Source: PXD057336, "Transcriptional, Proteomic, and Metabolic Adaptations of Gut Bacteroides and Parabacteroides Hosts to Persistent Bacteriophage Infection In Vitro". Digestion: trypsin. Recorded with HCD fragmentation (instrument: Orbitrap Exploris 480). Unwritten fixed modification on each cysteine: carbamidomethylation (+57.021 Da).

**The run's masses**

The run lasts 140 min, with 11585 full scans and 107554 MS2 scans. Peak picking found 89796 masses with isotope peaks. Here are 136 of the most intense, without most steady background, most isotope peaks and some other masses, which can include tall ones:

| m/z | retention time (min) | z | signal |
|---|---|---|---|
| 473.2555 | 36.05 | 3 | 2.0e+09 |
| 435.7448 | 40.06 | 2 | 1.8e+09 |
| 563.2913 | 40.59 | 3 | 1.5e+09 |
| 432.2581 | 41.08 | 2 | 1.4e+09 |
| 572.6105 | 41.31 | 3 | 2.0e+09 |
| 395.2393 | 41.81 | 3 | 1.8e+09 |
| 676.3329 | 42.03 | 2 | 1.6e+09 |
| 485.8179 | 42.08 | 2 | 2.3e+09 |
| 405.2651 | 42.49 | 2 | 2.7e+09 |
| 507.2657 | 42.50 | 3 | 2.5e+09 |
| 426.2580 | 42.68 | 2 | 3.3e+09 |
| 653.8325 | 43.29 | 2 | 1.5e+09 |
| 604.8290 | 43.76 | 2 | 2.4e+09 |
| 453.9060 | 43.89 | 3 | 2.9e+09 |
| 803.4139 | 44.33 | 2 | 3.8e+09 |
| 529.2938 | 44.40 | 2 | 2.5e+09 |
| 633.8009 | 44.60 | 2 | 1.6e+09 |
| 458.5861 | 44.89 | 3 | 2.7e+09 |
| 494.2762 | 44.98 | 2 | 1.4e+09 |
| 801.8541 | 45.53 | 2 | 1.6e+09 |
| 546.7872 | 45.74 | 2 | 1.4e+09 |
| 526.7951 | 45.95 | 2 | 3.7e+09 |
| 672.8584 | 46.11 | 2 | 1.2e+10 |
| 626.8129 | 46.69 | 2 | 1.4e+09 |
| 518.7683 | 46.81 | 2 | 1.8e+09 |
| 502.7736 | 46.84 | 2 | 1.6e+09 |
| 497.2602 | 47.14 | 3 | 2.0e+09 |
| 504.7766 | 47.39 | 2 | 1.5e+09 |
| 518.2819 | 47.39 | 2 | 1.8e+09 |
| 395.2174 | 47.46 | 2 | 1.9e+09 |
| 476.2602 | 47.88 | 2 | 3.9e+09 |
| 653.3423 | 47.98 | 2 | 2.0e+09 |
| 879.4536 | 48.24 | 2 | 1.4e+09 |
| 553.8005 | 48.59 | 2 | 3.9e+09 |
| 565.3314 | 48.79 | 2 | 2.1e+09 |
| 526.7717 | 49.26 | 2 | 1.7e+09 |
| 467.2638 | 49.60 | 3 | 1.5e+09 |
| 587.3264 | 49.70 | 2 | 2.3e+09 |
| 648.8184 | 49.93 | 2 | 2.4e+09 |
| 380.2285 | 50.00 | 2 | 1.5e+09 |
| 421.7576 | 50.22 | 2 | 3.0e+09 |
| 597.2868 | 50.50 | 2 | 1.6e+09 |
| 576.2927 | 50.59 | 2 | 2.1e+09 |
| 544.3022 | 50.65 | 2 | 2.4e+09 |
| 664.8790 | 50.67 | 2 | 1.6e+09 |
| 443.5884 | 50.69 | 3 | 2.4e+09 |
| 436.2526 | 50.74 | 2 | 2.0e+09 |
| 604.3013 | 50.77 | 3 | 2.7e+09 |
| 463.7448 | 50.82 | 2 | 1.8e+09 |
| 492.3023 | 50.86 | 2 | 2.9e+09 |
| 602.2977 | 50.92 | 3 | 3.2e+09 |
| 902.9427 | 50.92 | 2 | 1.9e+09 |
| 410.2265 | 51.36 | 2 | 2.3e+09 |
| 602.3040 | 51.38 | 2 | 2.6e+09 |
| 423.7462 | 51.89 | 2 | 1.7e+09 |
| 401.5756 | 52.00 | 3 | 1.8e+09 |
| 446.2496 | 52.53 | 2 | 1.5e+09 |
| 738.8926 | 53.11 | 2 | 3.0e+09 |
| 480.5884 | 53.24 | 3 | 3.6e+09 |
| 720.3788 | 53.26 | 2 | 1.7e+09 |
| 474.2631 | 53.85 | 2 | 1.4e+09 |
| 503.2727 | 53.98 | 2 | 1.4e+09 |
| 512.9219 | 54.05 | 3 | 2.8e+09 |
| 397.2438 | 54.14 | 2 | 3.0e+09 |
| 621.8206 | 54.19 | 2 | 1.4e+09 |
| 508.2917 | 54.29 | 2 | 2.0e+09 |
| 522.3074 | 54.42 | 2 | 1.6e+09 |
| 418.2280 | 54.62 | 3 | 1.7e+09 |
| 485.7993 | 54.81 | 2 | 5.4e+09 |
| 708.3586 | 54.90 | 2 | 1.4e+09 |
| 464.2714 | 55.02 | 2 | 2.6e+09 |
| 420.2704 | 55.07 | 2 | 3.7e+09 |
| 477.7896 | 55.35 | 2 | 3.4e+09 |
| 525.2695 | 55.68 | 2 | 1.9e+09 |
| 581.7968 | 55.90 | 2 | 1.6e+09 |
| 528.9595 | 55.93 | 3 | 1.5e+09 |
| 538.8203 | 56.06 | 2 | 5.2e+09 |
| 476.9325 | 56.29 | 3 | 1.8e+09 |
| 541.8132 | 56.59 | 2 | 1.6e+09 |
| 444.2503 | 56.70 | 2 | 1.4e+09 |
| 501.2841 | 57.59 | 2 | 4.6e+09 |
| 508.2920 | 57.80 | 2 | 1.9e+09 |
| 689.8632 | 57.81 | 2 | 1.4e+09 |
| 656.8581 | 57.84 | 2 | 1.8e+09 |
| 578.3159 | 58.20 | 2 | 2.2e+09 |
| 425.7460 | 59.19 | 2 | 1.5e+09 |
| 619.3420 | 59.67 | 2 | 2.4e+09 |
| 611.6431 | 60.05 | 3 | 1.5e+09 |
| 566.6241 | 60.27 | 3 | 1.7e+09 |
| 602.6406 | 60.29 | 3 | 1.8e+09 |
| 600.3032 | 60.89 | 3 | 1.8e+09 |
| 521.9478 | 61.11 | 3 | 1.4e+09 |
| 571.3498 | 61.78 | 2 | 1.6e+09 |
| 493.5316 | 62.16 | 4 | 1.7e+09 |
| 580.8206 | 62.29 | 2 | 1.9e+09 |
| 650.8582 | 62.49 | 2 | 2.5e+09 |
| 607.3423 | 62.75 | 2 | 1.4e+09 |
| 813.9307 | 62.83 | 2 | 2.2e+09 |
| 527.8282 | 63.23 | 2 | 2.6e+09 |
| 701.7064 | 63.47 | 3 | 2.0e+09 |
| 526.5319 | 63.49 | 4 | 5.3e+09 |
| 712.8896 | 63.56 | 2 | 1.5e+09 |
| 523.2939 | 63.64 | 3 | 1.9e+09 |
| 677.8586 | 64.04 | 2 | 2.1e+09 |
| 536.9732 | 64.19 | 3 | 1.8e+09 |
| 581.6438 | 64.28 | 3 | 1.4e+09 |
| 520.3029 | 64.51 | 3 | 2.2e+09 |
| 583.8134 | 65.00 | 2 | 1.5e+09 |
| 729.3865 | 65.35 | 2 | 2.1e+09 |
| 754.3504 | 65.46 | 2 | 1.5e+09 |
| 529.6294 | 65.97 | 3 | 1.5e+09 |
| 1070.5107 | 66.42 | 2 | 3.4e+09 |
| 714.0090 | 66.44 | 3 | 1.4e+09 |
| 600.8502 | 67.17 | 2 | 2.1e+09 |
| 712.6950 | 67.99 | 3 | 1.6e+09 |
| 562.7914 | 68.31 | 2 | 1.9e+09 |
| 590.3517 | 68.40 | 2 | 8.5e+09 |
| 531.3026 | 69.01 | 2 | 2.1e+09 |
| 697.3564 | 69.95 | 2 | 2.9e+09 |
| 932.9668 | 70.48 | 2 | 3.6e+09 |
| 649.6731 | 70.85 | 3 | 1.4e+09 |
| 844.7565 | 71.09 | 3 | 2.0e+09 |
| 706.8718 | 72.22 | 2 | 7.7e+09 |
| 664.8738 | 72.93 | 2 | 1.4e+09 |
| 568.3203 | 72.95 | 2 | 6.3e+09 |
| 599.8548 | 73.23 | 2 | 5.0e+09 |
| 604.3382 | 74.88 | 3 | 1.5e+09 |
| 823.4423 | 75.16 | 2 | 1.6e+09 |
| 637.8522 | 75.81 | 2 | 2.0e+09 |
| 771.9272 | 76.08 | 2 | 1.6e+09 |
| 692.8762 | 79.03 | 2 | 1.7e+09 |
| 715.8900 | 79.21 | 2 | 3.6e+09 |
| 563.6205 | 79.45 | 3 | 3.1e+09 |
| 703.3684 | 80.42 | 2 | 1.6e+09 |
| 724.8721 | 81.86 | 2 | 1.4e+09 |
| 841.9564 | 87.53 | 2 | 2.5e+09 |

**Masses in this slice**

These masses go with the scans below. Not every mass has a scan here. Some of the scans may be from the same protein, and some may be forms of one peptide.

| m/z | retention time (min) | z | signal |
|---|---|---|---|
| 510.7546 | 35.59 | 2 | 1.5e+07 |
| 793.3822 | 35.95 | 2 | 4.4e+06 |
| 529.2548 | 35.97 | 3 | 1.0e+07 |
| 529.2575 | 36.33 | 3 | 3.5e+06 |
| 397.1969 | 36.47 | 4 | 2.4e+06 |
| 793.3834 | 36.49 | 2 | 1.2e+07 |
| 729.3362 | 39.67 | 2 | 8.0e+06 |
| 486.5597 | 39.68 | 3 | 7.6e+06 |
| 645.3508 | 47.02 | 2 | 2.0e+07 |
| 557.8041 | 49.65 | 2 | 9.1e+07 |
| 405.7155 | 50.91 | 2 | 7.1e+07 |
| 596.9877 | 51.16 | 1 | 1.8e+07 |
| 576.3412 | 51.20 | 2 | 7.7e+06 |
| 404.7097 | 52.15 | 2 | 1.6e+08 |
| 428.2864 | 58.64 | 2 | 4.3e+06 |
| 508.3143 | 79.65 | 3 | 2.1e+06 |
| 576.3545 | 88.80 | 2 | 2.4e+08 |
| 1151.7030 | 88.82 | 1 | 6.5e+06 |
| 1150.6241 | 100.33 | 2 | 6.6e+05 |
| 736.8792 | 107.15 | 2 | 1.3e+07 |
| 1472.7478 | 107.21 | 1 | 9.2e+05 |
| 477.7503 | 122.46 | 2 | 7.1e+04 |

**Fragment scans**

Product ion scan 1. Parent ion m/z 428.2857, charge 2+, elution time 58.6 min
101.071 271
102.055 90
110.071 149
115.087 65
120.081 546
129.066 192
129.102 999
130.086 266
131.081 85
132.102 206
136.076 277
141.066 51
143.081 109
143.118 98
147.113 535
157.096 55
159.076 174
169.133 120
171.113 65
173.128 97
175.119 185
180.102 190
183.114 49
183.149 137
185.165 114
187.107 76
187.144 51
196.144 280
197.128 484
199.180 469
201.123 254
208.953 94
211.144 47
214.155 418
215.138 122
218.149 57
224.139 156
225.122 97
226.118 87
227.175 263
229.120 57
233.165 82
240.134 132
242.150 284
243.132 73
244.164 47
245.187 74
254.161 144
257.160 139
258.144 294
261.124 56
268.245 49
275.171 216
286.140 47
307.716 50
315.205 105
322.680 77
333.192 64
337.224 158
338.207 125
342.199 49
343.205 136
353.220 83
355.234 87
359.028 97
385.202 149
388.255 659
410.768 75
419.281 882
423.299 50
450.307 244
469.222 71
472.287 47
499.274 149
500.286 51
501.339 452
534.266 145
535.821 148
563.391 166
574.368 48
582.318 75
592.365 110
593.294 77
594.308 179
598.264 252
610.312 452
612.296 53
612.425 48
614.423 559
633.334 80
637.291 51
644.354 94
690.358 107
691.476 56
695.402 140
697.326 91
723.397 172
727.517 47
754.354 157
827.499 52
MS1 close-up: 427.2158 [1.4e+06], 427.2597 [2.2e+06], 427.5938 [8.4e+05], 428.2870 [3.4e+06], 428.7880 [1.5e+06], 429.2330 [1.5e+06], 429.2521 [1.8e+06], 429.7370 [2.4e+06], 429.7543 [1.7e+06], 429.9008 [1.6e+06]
Assignment: QILILQK
Estimated probability: 0.30
Lower-ranked matches: QLLLIQK (prob. 0.30); QLLIIQK (prob. 0.30)
Protein: Tetratricopeptide repeat protein (BILFYP9_03328, A0A6N2WBN9, Bacteroides intestinalis)
Peak identities, taking the likeliest candidate: 147.113: y1 | 275.171: y2 | 388.255: y3 | 501.339: y4 | 614.423: y5 | 307.716: y5++ | 242.150: b2 | 355.234: b3 | 129.102: y1-H2O | 130.086: y1-NH3 | 257.160: y2-H2O | 258.144: y2-NH3 | 224.139: b2-H2O | 225.122: b2-NH3 | 337.224: b3-H2O | 338.207: b3-NH3 | 450.307: b4-H2O | 563.391: b5-H2O | 101.071: a1 | 214.155: a2 | 419.281: prec-H2O++

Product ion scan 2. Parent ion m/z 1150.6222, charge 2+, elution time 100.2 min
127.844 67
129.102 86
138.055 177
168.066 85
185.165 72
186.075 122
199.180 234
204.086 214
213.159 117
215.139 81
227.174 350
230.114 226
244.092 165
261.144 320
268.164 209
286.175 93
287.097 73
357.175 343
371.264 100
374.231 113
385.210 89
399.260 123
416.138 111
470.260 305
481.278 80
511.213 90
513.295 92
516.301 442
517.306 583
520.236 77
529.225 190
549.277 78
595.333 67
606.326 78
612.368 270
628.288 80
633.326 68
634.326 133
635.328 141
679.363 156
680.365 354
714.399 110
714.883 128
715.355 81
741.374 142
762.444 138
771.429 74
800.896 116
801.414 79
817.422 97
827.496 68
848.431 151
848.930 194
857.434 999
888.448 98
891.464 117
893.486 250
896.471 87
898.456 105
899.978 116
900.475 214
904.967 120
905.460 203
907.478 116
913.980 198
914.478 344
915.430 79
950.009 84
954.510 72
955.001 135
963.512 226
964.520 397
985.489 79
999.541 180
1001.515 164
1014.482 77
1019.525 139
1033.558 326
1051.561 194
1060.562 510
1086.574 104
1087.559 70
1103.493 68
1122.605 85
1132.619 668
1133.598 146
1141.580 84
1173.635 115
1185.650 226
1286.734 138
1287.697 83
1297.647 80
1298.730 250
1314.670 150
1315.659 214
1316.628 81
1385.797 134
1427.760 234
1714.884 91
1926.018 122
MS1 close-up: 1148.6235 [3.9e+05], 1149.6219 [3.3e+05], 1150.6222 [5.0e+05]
Assignment: ITAINVSKGDSVLEGNDLVIIE as its M+1 isotope
Estimated probability: 0.99
Lower-ranked matches: -
Protein: Biotin carboxyl carrier protein of acetyl-CoA carboxylase (DWX27_04510, A0A412PGY8, Bacteroides intestinalis)
Peak identities: 261.144: y2 | 374.231: y3 | 1001.515: y9 | 215.139: b2 | 286.175: b3 | 399.260: b4 | 513.295: b5 | 612.368: b6 | 827.496: b8 | 999.541: b10 | 1086.574: b11 | 1185.650: b12 | 1298.730: b13 | 1427.760: b14 | 714.399: b14++ | 857.434: b17++ | 913.980: b18++ | 1926.018: b19 | 963.512: b19++ | 268.164: b3-H2O | 848.431: b17-H2O++ | 848.930: b17-NH3++ | 904.967: b18-H2O++ | 905.460: b18-NH3++ | 954.510: b19-H2O++ | 955.001: b19-NH3++ | 371.264: a4 | 287.097: internal GND | 416.138: internal EGND | 914.478: b18++ iso1

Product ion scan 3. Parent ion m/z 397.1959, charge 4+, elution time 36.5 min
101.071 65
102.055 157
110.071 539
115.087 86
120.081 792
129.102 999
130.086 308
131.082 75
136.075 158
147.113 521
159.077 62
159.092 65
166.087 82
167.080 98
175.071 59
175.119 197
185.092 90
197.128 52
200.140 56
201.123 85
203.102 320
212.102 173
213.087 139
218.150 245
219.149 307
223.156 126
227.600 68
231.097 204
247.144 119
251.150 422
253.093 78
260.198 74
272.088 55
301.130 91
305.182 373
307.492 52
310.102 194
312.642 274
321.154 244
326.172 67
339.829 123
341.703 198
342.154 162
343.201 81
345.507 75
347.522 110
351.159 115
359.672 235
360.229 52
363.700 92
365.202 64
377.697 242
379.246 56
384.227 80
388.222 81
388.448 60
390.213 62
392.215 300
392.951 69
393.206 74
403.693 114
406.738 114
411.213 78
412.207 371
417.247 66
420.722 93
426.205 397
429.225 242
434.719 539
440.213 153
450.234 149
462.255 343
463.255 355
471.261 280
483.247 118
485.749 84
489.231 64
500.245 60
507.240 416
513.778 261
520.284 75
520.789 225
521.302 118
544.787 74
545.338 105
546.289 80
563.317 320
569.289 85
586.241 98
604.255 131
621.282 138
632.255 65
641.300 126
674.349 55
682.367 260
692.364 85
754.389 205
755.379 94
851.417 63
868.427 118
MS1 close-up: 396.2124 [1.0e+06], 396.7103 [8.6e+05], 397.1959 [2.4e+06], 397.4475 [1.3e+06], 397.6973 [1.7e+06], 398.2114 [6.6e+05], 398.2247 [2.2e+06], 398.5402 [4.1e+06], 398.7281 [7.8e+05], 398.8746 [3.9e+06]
Assignment: KYHPDLNPNDSSAK
Estimated probability: 0.99
Lower-ranked matches: -
Protein: Curved DNA-binding protein (cbpA, A0A6N2VPQ7, Bacteroides intestinalis)
Peak identities: 147.113: y1 | 218.150: y2 | 305.182: y3 | 392.215: y4 | 507.240: y5 | 621.282: y6 | 359.672: y7++ | 429.225: b3 | 641.300: b5 | 321.154: b5++ | 754.389: b6 | 377.697: b6++ | 868.427: b7 | 434.719: b7++ | 483.247: b8++ | 129.102: y1-H2O | 130.086: y1-NH3 | 200.140: y2-H2O | 201.123: y2-NH3 | 489.231: y5-H2O | 604.255: y6-NH3 | 351.159: y7-NH3++ | 411.213: b3-H2O | 312.642: b5-NH3++ | 426.205: b7-NH3++ | 326.172: internal PDL | 440.213: internal PDLN | 110.071: imm(H) | 136.075: imm(Y)

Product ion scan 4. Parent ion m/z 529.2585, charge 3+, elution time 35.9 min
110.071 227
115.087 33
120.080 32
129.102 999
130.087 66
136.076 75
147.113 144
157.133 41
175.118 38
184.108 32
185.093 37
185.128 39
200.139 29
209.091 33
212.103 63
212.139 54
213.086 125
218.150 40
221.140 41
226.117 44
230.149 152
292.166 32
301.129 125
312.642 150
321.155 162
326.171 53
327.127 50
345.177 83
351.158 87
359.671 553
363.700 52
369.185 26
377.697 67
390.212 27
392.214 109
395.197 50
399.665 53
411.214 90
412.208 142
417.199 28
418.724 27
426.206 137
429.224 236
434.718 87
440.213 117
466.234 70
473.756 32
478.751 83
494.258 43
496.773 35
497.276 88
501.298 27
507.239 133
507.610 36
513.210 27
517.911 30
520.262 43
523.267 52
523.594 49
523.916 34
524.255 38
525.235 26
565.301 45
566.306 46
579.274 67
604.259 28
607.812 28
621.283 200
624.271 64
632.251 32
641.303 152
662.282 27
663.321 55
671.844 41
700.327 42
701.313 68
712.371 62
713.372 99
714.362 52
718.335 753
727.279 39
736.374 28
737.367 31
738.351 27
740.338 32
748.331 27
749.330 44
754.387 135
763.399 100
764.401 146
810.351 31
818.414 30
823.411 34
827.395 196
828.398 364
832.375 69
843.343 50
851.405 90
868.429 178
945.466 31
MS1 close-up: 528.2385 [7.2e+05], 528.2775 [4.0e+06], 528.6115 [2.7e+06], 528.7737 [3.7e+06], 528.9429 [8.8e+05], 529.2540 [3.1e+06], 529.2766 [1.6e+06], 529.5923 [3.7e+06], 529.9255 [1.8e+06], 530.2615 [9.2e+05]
Same neutral mass as scan 3, in a different charge state. Recurring here: scan 3's b7, b7++, y1, y2, y4, y5, y6 and y7++.
Assignment: KYHPDLNPNDSSAK
Estimated probability: 0.99
Lower-ranked matches: -
Protein: Curved DNA-binding protein (cbpA, A0A6N2VPQ7, Bacteroides intestinalis)
Peak identities: 147.113: y1 | 218.150: y2 | 392.214: y4 | 507.239: y5 | 621.283: y6 | 718.335: y7 | 359.671: y7++ | 832.375: y8 | 945.466: y9 | 579.274: y11++ | 292.166: b2 | 429.224: b3 | 641.303: b5 | 321.155: b5++ | 754.387: b6 | 377.697: b6++ | 868.429: b7 | 434.718: b7++ | 129.102: y1-H2O | 130.087: y1-NH3 | 200.139: y2-H2O | 604.259: y6-NH3 | 700.327: y7-H2O | 701.313: y7-NH3 | 351.158: y7-NH3++ | 411.214: b3-H2O | 624.271: b5-NH3 | 312.642: b5-NH3++ | 736.374: b6-H2O | 737.367: b6-NH3 | 369.185: b6-NH3++ | 851.405: b7-NH3 | 426.206: b7-NH3++ | 184.108: internal NP-CO | 185.093: internal PD-CO | 212.103: internal NP | 213.086: internal PD | 301.129: internal YH | 326.171: internal PDL | 327.127: internal PND | 440.213: internal PDLN | 513.210: internal YHPD | 110.071: imm(H) | 136.076: imm(Y)
Another precursor seems to contribute: TKDFVAM[Oxidation]TK [z=2] - 230.149: b2 | 345.177: b3 | 395.197: y3 | 466.234: y4 | 565.301: y5 | 712.371: y6 | 827.395: y7

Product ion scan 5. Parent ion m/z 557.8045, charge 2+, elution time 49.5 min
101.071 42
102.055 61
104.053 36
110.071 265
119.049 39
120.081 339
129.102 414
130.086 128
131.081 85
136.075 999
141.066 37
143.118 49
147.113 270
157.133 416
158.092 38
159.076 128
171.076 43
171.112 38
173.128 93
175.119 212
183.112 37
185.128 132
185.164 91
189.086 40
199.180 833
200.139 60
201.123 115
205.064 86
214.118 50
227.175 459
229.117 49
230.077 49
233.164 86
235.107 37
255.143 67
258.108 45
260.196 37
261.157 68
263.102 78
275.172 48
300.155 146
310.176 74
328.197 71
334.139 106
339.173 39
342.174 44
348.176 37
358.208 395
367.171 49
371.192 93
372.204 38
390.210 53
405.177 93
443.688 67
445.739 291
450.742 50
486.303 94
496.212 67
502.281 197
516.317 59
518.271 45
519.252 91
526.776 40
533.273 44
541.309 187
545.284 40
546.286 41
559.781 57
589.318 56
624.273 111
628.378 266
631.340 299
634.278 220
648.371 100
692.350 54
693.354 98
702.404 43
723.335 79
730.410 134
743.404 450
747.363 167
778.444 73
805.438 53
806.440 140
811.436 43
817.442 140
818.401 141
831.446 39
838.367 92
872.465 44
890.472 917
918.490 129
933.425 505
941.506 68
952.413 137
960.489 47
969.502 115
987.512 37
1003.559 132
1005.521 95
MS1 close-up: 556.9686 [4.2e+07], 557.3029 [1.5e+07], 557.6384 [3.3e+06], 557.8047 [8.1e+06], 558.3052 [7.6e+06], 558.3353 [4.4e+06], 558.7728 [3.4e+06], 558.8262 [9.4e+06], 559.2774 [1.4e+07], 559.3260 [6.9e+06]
Assignment: no peptide assigned

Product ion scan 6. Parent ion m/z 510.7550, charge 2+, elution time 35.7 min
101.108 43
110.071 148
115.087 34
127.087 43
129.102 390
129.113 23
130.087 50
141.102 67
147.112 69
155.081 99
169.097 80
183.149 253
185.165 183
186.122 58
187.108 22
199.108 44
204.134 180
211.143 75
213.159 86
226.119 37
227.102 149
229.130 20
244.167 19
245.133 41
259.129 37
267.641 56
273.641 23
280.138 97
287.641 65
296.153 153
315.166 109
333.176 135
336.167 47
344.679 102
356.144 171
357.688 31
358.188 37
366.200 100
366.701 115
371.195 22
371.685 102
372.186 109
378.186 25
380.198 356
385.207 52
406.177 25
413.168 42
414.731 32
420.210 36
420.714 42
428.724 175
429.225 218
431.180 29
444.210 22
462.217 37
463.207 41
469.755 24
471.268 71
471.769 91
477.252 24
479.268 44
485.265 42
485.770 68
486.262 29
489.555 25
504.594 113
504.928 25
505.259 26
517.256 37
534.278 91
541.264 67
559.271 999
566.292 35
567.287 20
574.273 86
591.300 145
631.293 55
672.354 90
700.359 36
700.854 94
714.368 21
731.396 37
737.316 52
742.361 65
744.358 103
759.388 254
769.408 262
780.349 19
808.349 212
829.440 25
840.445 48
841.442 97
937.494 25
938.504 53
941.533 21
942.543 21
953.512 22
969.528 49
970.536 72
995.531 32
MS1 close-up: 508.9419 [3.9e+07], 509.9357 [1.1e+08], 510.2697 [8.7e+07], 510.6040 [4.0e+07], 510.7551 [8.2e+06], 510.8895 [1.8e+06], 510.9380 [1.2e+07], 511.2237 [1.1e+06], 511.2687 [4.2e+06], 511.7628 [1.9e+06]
Assignment: no confident match
Some peaks fit a peptide that may have been co-isolated: KGPNHGPAPIPEEGK [z=3] - 147.112: y1 | 186.122: b2 | 204.134: y2 | 333.176: y3 | 462.217: y4 | 534.278: b5 | 559.271: y5 | 591.300: b6 | 672.354: y6 | 759.388: b8 | 769.408: y7 | 840.445: y8 | 937.494: y9 | 969.528: b10

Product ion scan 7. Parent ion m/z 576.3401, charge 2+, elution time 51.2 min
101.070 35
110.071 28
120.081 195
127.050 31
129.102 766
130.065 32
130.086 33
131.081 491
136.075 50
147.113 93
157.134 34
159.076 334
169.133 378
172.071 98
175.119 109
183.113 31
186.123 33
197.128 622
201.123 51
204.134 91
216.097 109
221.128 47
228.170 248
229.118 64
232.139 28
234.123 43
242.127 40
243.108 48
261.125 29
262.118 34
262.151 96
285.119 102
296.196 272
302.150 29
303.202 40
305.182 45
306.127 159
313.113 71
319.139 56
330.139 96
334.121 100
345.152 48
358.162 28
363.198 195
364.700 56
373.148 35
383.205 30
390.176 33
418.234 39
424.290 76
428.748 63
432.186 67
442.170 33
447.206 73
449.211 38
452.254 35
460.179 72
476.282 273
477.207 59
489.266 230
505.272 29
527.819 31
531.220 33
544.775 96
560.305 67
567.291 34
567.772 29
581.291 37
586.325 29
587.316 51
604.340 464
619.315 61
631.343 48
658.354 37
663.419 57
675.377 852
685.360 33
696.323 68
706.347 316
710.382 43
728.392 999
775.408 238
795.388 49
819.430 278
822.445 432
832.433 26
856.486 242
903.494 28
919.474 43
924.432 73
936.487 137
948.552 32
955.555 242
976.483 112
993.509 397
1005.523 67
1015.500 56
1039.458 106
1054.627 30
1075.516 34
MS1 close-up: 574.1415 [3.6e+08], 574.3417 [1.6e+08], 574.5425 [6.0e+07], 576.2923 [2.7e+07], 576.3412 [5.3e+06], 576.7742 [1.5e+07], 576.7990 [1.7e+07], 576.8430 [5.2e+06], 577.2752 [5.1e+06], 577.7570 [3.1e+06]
Assignment: PVVKPAAPSTGK
Estimated probability: 0.99
Lower-ranked matches: -
Protein: Biotin carboxyl carrier protein of acetyl-CoA carboxylase (DWX27_04510, A0A412PGY8, Bacteroides intestinalis)
Peak identities: 147.113: y1 | 204.134: y2 | 305.182: y3 | 489.266: y5 | 560.305: y6 | 631.343: y7 | 728.392: y8 | 364.700: y8++ | 856.486: y9 | 428.748: y9++ | 955.555: y10 | 1054.627: y11 | 527.819: y11++ | 197.128: b2 | 296.196: b3 | 424.290: b4 | 663.419: b7 | 948.552: b10 | 129.102: y1-H2O | 130.086: y1-NH3 | 186.123: y2-H2O | 710.382: y8-H2O | 169.133: a2

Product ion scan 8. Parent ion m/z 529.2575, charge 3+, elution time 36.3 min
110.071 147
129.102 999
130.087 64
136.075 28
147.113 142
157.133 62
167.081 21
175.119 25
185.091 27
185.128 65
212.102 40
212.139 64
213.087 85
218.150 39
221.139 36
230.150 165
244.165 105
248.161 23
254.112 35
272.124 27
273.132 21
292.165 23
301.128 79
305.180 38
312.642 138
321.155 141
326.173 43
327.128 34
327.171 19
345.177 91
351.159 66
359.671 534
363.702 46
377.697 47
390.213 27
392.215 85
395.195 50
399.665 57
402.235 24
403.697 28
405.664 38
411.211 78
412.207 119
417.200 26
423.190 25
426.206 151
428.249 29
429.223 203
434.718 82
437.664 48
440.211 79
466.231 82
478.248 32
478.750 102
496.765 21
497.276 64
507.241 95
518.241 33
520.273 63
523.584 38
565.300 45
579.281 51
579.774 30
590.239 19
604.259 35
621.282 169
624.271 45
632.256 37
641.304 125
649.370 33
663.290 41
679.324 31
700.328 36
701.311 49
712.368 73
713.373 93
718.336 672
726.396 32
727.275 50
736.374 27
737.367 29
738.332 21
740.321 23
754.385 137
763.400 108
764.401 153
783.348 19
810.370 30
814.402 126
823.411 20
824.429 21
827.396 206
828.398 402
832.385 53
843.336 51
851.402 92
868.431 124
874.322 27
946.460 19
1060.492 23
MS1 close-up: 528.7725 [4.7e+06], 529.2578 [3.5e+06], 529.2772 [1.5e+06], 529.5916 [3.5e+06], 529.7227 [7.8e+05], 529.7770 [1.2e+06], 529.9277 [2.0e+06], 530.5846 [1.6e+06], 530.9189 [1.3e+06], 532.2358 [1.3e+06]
Same precursor as scan 4 and at about the same time. The peaks in common include that scan's y1, y2, y4, y5, y6, y7, y7++ and y8.
Assignment: KYHPDLNPNDSSAK
Estimated probability: 0.99
Lower-ranked matches: -
Protein: Curved DNA-binding protein (cbpA, A0A6N2VPQ7, Bacteroides intestinalis)
Peak identities: 147.113: y1 | 218.150: y2 | 305.180: y3 | 392.215: y4 | 507.241: y5 | 621.282: y6 | 718.336: y7 | 359.671: y7++ | 832.385: y8 | 1060.492: y10 | 292.165: b2 | 429.223: b3 | 641.304: b5 | 321.155: b5++ | 754.385: b6 | 377.697: b6++ | 868.431: b7 | 434.718: b7++ | 129.102: y1-H2O | 130.087: y1-NH3 | 604.259: y6-NH3 | 700.328: y7-H2O | 701.311: y7-NH3 | 351.159: y7-NH3++ | 411.211: b3-H2O | 624.271: b5-NH3 | 312.642: b5-NH3++ | 736.374: b6-H2O | 737.367: b6-NH3 | 851.402: b7-NH3 | 426.206: b7-NH3++ | 726.396: a6 | 523.584: prec-NH3+++ | 185.091: internal PD-CO | 212.102: internal NP | 213.087: internal PD | 273.132: internal YH-CO | 301.128: internal YH | 326.173: internal PDL | 327.128: internal PND | 440.211: internal PDLN | 110.071: imm(H) | 136.075: imm(Y)
Another precursor seems to contribute: TKDFVAM[Oxidation]TK [z=2] - 230.150: b2 | 248.161: y2 | 345.177: b3 | 395.195: y3 | 466.231: y4 | 565.300: y5 | 712.368: y6 | 827.396: y7

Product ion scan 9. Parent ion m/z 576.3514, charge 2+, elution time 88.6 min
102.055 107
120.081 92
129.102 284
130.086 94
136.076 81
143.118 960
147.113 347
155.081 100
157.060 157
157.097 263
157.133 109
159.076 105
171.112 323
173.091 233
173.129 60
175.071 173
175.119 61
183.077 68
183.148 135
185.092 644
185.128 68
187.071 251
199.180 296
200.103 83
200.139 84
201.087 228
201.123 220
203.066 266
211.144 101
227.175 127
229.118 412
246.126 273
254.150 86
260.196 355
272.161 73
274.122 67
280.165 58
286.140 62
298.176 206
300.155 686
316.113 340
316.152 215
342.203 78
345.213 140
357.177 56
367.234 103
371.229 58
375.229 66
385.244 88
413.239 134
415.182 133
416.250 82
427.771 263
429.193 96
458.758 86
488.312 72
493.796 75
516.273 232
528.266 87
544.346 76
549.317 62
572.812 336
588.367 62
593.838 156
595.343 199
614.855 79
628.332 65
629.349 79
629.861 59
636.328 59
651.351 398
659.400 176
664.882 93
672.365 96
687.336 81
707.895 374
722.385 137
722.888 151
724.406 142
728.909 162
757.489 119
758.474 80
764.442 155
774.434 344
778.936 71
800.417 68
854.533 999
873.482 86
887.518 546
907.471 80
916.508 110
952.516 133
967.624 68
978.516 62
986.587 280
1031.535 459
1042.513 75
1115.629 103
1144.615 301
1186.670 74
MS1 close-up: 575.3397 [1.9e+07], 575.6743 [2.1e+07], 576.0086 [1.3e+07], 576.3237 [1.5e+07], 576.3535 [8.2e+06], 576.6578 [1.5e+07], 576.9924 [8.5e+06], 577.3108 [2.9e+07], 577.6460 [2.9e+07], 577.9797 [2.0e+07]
Assignment: SPLPGVILDIK
Estimated probability: 0.90
Lower-ranked matches: -
Protein: Biotin carboxyl carrier protein of acetyl-CoA carboxylase (DWX27_04510, A0A412PGY8, Bacteroides intestinalis)
Peak identities: 147.113: y1 | 260.196: y2 | 375.229: y3 | 488.312: y4 | 757.489: y7 | 854.533: y8 | 427.771: y8++ | 967.624: y9 | 185.092: b2 | 298.176: b3 | 129.102: y1-H2O | 130.086: y1-NH3 | 280.165: b3-H2O | 157.097: a2
Another precursor seems to contribute: SDIIDAEVLDAAKELK [z=3] - 203.066: b2 | 316.152: b3 | 588.367: y5 | 774.434: y7 | 887.518: y8 | 986.587: y9 | 1115.629: y10 | 1186.670: y11

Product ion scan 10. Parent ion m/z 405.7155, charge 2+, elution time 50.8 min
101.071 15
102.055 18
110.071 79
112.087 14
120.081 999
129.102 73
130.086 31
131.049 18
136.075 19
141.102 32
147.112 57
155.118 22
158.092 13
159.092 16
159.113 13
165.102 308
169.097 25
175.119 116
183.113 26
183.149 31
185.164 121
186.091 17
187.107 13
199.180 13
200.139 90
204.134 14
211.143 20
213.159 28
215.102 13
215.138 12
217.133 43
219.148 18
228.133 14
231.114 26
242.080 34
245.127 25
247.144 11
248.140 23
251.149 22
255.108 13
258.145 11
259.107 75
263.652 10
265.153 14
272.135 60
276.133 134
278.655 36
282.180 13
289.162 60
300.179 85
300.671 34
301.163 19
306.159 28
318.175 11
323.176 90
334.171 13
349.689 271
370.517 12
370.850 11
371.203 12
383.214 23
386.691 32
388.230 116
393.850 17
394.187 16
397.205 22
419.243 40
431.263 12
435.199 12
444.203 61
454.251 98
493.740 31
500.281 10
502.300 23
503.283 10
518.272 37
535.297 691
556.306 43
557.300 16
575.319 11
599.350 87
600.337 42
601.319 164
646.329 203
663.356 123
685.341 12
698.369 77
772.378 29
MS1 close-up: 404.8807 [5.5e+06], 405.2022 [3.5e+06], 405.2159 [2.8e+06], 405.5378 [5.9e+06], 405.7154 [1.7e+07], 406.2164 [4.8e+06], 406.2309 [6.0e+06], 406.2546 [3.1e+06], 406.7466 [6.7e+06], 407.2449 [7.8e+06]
Assignment: AFGFVNR
Estimated probability: 0.35
Lower-ranked matches: -
Protein: DUF4134 domain-containing protein (HHO38_11175, A0A7L5ECK3, Parabacteroides distasonis), if the peptide is right
Peak identities: 175.119: y1 | 289.162: y2 | 388.230: y3 | 535.297: y4 | 276.133: b3 | 158.092: y1-NH3 | 272.135: y2-NH3 | 371.203: y3-NH3 | 518.272: y4-NH3 | 248.140: a3 | 397.205: prec-NH3++ | 219.148: internal FV-CO | 247.144: internal FV | 112.087: imm(R-NH3) | 120.081: imm(F)

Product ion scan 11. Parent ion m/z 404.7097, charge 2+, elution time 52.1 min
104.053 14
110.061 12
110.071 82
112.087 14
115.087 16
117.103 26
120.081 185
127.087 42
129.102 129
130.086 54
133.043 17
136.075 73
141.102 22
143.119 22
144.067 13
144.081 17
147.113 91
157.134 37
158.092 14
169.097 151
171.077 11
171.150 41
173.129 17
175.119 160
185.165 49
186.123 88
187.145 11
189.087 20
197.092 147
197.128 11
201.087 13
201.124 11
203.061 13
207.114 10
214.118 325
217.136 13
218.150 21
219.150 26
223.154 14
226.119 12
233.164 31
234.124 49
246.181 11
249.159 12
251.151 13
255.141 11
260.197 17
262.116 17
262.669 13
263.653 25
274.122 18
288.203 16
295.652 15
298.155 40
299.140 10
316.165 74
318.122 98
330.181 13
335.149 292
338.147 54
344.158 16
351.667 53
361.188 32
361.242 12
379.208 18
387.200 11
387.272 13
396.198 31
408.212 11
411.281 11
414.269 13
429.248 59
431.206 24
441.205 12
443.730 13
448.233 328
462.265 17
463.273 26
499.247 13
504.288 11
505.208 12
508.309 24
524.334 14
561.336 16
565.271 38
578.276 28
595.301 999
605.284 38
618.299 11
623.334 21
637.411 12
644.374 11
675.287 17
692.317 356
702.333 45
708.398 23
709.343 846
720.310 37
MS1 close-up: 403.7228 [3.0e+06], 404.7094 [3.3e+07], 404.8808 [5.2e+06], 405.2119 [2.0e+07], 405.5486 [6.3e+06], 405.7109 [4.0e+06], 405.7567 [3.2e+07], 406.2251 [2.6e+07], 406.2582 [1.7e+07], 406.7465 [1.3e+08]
Assignment: unknown

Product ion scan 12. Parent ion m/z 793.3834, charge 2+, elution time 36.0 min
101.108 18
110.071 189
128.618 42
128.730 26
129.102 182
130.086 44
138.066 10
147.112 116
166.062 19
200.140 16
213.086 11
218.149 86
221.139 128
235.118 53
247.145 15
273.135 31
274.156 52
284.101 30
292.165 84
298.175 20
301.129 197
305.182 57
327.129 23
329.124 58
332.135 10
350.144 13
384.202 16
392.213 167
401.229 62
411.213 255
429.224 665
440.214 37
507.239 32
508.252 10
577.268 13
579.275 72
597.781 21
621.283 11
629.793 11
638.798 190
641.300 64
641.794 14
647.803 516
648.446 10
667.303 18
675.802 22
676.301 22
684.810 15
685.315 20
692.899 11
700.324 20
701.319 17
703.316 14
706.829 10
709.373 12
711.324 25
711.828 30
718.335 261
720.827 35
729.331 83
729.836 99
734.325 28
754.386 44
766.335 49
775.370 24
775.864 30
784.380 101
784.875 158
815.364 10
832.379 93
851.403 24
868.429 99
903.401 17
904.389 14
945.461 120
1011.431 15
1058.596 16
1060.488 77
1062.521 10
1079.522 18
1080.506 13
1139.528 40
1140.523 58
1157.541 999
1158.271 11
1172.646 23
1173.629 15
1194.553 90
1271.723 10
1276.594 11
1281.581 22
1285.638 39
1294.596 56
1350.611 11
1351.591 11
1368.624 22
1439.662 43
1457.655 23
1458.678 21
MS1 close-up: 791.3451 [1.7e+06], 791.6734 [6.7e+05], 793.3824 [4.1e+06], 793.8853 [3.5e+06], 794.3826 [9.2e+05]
The same neutral mass as scan 4, at another charge and at about the same time. Recurring here: that scan's y2, y4, y5, y6, y7, y8, y9 and y11++.
Assignment: KYHPDLNPNDSSAK
Estimated probability: 0.99
Lower-ranked matches: -
Protein: Curved DNA-binding protein (cbpA, A0A6N2VPQ7, Bacteroides intestinalis)
Peak identities: 147.112: y1 | 218.149: y2 | 305.182: y3 | 392.213: y4 | 507.239: y5 | 621.283: y6 | 718.335: y7 | 832.379: y8 | 945.461: y9 | 1060.488: y10 | 1157.541: y11 | 579.275: y11++ | 1294.596: y12 | 647.803: y12++ | 1457.655: y13 | 729.331: y13++ | 292.165: b2 | 429.224: b3 | 641.300: b5 | 754.386: b6 | 868.429: b7 | 1079.522: b9 | 1194.553: b10 | 597.781: b10++ | 1281.581: b11 | 1368.624: b12 | 684.810: b12++ | 1439.662: b13 | 129.102: y1-H2O | 130.086: y1-NH3 | 200.140: y2-H2O | 700.324: y7-H2O | 1139.528: y11-H2O | 1140.523: y11-NH3 | 1276.594: y12-H2O | 638.798: y12-H2O++ | 720.827: y13-NH3++ | 274.156: b2-H2O | 411.213: b3-H2O | 851.403: b7-NH3 | 1350.611: b12-H2O | 1351.591: b12-NH3 | 675.802: b12-H2O++ | 676.301: b12-NH3++ | 711.324: b13-H2O++ | 101.108: a1 | 401.229: a3 | 784.380: prec-H2O++ | 784.875: prec-NH3++ | 213.086: internal PD | 235.118: internal HP | 273.135: internal YH-CO | 301.129: internal YH | 327.129: internal PND | 350.144: internal HPD | 440.214: internal PDLN | 110.071: imm(H) | 685.315: b12++ iso1 | 711.828: b13-H2O++ iso1 | 729.836: y13++ iso1

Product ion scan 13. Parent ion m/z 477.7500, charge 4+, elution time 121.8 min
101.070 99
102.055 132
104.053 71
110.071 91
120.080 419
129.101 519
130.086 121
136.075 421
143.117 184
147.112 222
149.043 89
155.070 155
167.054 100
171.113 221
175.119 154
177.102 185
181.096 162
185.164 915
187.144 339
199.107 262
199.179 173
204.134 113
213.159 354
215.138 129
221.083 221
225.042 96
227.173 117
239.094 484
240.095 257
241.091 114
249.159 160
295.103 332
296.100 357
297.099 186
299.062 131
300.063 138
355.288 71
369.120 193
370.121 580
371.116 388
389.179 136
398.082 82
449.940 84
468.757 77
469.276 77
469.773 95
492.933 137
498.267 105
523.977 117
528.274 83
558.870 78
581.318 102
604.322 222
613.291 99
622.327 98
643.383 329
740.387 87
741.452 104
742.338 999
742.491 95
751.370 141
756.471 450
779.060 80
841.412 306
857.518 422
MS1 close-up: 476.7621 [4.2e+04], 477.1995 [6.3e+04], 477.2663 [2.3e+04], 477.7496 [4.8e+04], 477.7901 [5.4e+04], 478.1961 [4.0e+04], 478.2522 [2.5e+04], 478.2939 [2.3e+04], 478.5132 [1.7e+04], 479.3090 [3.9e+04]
Assignment: unknown

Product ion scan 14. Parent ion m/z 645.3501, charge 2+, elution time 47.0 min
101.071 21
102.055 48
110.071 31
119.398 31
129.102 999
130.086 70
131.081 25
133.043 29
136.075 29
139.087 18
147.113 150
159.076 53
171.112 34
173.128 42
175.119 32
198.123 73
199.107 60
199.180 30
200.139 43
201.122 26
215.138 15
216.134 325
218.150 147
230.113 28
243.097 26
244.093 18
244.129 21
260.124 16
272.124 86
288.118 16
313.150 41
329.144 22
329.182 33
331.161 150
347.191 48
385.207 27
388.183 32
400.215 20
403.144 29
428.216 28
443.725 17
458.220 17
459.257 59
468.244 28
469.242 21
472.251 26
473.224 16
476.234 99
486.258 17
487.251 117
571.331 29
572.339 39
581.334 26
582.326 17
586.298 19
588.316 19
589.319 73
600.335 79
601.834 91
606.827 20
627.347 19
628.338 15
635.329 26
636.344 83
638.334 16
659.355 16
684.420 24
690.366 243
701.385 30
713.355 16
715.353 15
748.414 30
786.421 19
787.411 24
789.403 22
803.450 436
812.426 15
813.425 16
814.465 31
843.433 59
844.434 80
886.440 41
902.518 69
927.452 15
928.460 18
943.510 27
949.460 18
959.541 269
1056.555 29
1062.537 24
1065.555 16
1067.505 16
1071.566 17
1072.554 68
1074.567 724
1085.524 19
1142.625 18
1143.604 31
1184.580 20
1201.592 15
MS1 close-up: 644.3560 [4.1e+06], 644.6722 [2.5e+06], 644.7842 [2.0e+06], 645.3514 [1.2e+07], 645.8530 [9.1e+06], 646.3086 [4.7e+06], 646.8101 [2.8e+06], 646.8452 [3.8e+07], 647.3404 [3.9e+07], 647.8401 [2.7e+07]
Assignment: SKDITRELEAK
Estimated probability: 0.75
Lower-ranked matches: -
Protein: Relaxase/mobilization nuclease domain-containing protein (KQP74_13620, A0AB38U7W4, Bacteroides thetaiotaomicron), if the peptide is right
Peak identities: 147.113: y1 | 218.150: y2 | 347.191: y3 | 589.319: y5 | 959.541: y8 | 1074.567: y9 | 601.834: y10++ | 216.134: b2 | 331.161: b3 | 701.385: b6 | 943.510: b8 | 1072.554: b9 | 1143.604: b10 | 129.102: y1-H2O | 130.086: y1-NH3 | 200.139: y2-H2O | 201.122: y2-NH3 | 329.182: y3-H2O | 1056.555: y9-H2O | 198.123: b2-H2O | 199.107: b2-NH3 | 313.150: b3-H2O | 812.426: b7-H2O | 813.425: b7-NH3 | 636.344: prec-H2O++ | 102.055: imm(E)
Another precursor seems to contribute: VNDREVVDGTVIAM[Oxidation]NKR [z=3] - 175.119: y1 | 329.144: b3 | 635.329: y5 | 713.355: b6 | 748.414: y6 | 927.452: b8 | 1085.524: b10 | 1184.580: b11

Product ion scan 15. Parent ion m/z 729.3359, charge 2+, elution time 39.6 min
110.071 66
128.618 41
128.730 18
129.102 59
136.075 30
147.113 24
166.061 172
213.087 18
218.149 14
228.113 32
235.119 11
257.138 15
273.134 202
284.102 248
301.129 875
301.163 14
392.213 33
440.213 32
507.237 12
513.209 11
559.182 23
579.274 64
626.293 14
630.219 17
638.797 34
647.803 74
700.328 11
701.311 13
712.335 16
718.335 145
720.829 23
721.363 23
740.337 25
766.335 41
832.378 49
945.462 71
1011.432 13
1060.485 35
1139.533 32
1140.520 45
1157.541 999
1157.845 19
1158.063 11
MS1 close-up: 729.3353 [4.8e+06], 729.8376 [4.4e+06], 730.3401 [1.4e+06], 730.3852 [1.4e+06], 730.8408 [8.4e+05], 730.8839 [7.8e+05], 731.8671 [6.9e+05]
Against scan 8, the neutral mass is about 128.09 Da lighter. Recurring here: scan 8's y1, y2, y4, y5, y7, y8 and y10. Moved by the same mass: scan 8's b3 to 301.129 (b2 here), b5 to 513.209 (b4 here), b6 to 626.293 (b5 here), b7 to 740.337 (b6 here).
Assignment: YHPDLNPNDSSAK
Estimated probability: 0.99
Lower-ranked matches: -
Protein: Curved DNA-binding protein (cbpA, A0A6N2VPQ7, Bacteroides intestinalis)
Peak identities: 147.113: y1 | 218.149: y2 | 392.213: y4 | 507.237: y5 | 718.335: y7 | 832.378: y8 | 945.462: y9 | 1060.485: y10 | 1157.541: y11 | 579.274: y11++ | 647.803: y12++ | 301.129: b2 | 513.209: b4 | 626.293: b5 | 740.337: b6 | 129.102: y1-H2O | 700.328: y7-H2O | 701.311: y7-NH3 | 1139.533: y11-H2O | 1140.520: y11-NH3 | 638.797: y12-H2O++ | 273.134: a2 | 712.335: a6 | 213.087: internal PD | 235.119: internal HP | 440.213: internal PDLN | 110.071: imm(H) | 136.075: imm(Y)

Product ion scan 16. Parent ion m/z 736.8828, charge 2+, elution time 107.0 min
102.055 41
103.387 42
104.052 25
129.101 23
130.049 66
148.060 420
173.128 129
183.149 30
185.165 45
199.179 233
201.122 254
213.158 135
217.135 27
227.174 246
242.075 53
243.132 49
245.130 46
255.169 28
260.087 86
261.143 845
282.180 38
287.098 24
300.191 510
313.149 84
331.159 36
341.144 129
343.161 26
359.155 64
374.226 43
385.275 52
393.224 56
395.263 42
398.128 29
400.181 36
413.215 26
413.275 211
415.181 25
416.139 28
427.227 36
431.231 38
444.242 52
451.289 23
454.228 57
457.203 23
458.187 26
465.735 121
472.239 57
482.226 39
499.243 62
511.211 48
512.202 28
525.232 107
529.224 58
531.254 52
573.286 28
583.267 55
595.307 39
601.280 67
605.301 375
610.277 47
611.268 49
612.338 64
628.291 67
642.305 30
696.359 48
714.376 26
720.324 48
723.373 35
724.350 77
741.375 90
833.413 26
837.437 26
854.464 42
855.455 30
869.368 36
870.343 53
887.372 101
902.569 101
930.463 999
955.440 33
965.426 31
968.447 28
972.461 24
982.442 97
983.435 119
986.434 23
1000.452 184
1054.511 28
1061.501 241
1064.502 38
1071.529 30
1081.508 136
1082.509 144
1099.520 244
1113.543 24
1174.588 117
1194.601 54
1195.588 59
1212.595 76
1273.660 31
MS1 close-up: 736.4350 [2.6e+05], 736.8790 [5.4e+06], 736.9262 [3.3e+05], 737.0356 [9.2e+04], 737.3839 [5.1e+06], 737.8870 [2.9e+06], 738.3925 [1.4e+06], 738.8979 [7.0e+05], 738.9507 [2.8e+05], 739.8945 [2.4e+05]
Assignment: GDSVLEGNDLVIIE
Estimated probability: 0.90
Lower-ranked matches: -
Protein: Biotin carboxyl carrier protein of acetyl-CoA carboxylase (DWX27_04510, A0A412PGY8, Bacteroides intestinalis)
Peak identities: 148.060: y1 | 261.143: y2 | 374.226: y3 | 260.087: b3 | 359.155: b4 | 472.239: b5 | 601.280: b6 | 887.372: b9 | 1000.452: b10 | 1099.520: b11 | 1212.595: b12 | 130.049: y1-H2O | 243.132: y2-H2O | 854.464: y8-H2O | 242.075: b3-H2O | 341.144: b4-H2O | 454.228: b5-H2O | 583.267: b6-H2O | 870.343: b9-NH3 | 982.442: b10-H2O | 983.435: b10-NH3 | 1081.508: b11-H2O | 1194.601: b12-H2O | 1195.588: b12-NH3 | 331.159: a4 | 444.242: a5 | 573.286: a6 | 972.461: a10 | 1071.529: a11 | 287.098: internal GND | 343.161: internal NDL | 400.181: internal GNDL | 416.139: internal EGND | 102.055: imm(E) | 1082.509: b11-H2O iso1
Another precursor seems to contribute: SIVLMPIDPDAFR [z=2] - 201.122: b2 | 300.191: b3 | 393.224: y3 | 413.275: b4 | 605.301: y5 | 720.324: y6 | 833.413: y7 | 930.463: y8 | 1061.501: y9 | 1174.588: y10 | 1273.660: y11

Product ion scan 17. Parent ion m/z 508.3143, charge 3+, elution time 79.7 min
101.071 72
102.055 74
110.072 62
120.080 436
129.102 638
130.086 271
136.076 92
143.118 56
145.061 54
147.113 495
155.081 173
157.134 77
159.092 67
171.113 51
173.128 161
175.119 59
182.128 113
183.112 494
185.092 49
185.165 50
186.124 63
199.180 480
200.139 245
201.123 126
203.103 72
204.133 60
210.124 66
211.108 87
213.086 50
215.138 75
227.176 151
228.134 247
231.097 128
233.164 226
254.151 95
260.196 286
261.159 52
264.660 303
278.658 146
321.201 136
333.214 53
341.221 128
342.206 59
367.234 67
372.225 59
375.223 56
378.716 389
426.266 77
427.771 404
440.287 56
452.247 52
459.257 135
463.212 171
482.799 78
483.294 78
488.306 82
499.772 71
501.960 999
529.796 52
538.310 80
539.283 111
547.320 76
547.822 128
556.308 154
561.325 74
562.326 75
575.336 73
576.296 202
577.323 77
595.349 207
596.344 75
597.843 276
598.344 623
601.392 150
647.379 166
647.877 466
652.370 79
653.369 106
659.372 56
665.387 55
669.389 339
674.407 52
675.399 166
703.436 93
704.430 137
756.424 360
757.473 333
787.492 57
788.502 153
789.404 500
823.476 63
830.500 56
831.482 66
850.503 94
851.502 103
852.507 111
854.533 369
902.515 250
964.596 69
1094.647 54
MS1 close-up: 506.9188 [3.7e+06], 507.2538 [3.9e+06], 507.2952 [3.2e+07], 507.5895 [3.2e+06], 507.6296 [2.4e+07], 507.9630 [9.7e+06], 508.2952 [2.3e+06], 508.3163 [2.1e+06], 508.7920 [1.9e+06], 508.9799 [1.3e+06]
Relative to scan 9, the neutral mass is about 371.23 Da heavier. Shared peaks include scan 9's y1, y2, y3, y4, y7, y8 and y8++.
Assignment: SGVKSPLPGVILDIK
Estimated probability: 0.90
Lower-ranked matches: -
Protein: Biotin carboxyl carrier protein of acetyl-CoA carboxylase (DWX27_04510, A0A412PGY8, Bacteroides intestinalis)
Peak identities: 147.113: y1 | 260.196: y2 | 375.223: y3 | 488.306: y4 | 601.392: y5 | 757.473: y7 | 854.533: y8 | 427.771: y8++ | 145.061: b2 | 372.225: b4 | 459.257: b5 | 556.308: b6 | 278.658: b6++ | 669.389: b7 | 823.476: b9 | 129.102: y1-H2O | 130.086: y1-NH3 | 539.283: b6-NH3 | 652.370: b7-NH3 | 254.151: internal PGV | 367.234: internal LPGV | 595.349: internal PGVILD
Another precursor seems to contribute: QVVTELFKEISVK [z=3] - 228.134: b2 | 333.214: y3 | 575.336: y5 | 703.436: y6 | 850.503: y7

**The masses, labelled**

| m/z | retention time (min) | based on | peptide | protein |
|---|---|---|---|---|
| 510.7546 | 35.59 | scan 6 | not assigned | - |
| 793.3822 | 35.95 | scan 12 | KYHPDLNPNDSSAK | cbpA |
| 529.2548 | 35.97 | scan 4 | KYHPDLNPNDSSAK | cbpA |
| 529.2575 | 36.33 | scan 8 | KYHPDLNPNDSSAK | cbpA |
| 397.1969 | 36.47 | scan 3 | KYHPDLNPNDSSAK | cbpA |
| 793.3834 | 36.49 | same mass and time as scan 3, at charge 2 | KYHPDLNPNDSSAK | cbpA |
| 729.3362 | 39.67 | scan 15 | YHPDLNPNDSSAK | cbpA |
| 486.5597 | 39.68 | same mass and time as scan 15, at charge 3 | YHPDLNPNDSSAK | cbpA |
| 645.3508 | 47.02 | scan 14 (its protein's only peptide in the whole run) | SKDITRELEAK (uncertain) | Relaxase/mobilization nuclease domain-containing protein (A0AB38U7W4), if the peptide is right (rests on one peptide) |
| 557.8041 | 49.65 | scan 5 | not assigned | - |
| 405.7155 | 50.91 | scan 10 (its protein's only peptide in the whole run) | AFGFVNR (only a guess) | DUF4134 domain-containing protein (A0A7L5ECK3), if the peptide is right (rests on one peptide) |
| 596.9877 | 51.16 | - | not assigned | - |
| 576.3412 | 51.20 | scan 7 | PVVKPAAPSTGK | Biotin carboxyl carrier protein of acetyl-CoA carboxylase (A0A412PGY8) |
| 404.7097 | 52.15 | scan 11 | not assigned | - |
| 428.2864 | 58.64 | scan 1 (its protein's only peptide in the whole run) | QILILQK (I or L uncertain) | Tetratricopeptide repeat protein (A0A6N2WBN9) (rests on one peptide) |
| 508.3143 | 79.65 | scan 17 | SGVKSPLPGVILDIK | Biotin carboxyl carrier protein of acetyl-CoA carboxylase (A0A412PGY8) |
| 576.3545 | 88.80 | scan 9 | SPLPGVILDIK | Biotin carboxyl carrier protein of acetyl-CoA carboxylase (A0A412PGY8) |
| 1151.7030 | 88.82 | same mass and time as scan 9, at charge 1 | SPLPGVILDIK | Biotin carboxyl carrier protein of acetyl-CoA carboxylase (A0A412PGY8) |
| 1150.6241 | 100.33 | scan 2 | ITAINVSKGDSVLEGNDLVIIE as its M+1 isotope | Biotin carboxyl carrier protein of acetyl-CoA carboxylase (A0A412PGY8) |
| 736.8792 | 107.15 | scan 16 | GDSVLEGNDLVIIE | Biotin carboxyl carrier protein of acetyl-CoA carboxylase (A0A412PGY8) |
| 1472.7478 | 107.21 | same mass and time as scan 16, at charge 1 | GDSVLEGNDLVIIE | Biotin carboxyl carrier protein of acetyl-CoA carboxylase (A0A412PGY8) |
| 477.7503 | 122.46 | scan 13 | not assigned | - |

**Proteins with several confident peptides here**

- Scans 2, 7, 9, 16 and 17: 5 peptides of Biotin carboxyl carrier protein of acetyl-CoA carboxylase (DWX27_04510, A0A412PGY8, Bacteroides intestinalis). These scans cover residues 61-87 and 120-141 of its 141 residues.
- Scans 3, 4, 8, 12 and 15: 2 peptides of Curved DNA-binding protein (cbpA, A0A6N2VPQ7, Bacteroides intestinalis). These scans cover residues 31-44 of its 316 residues.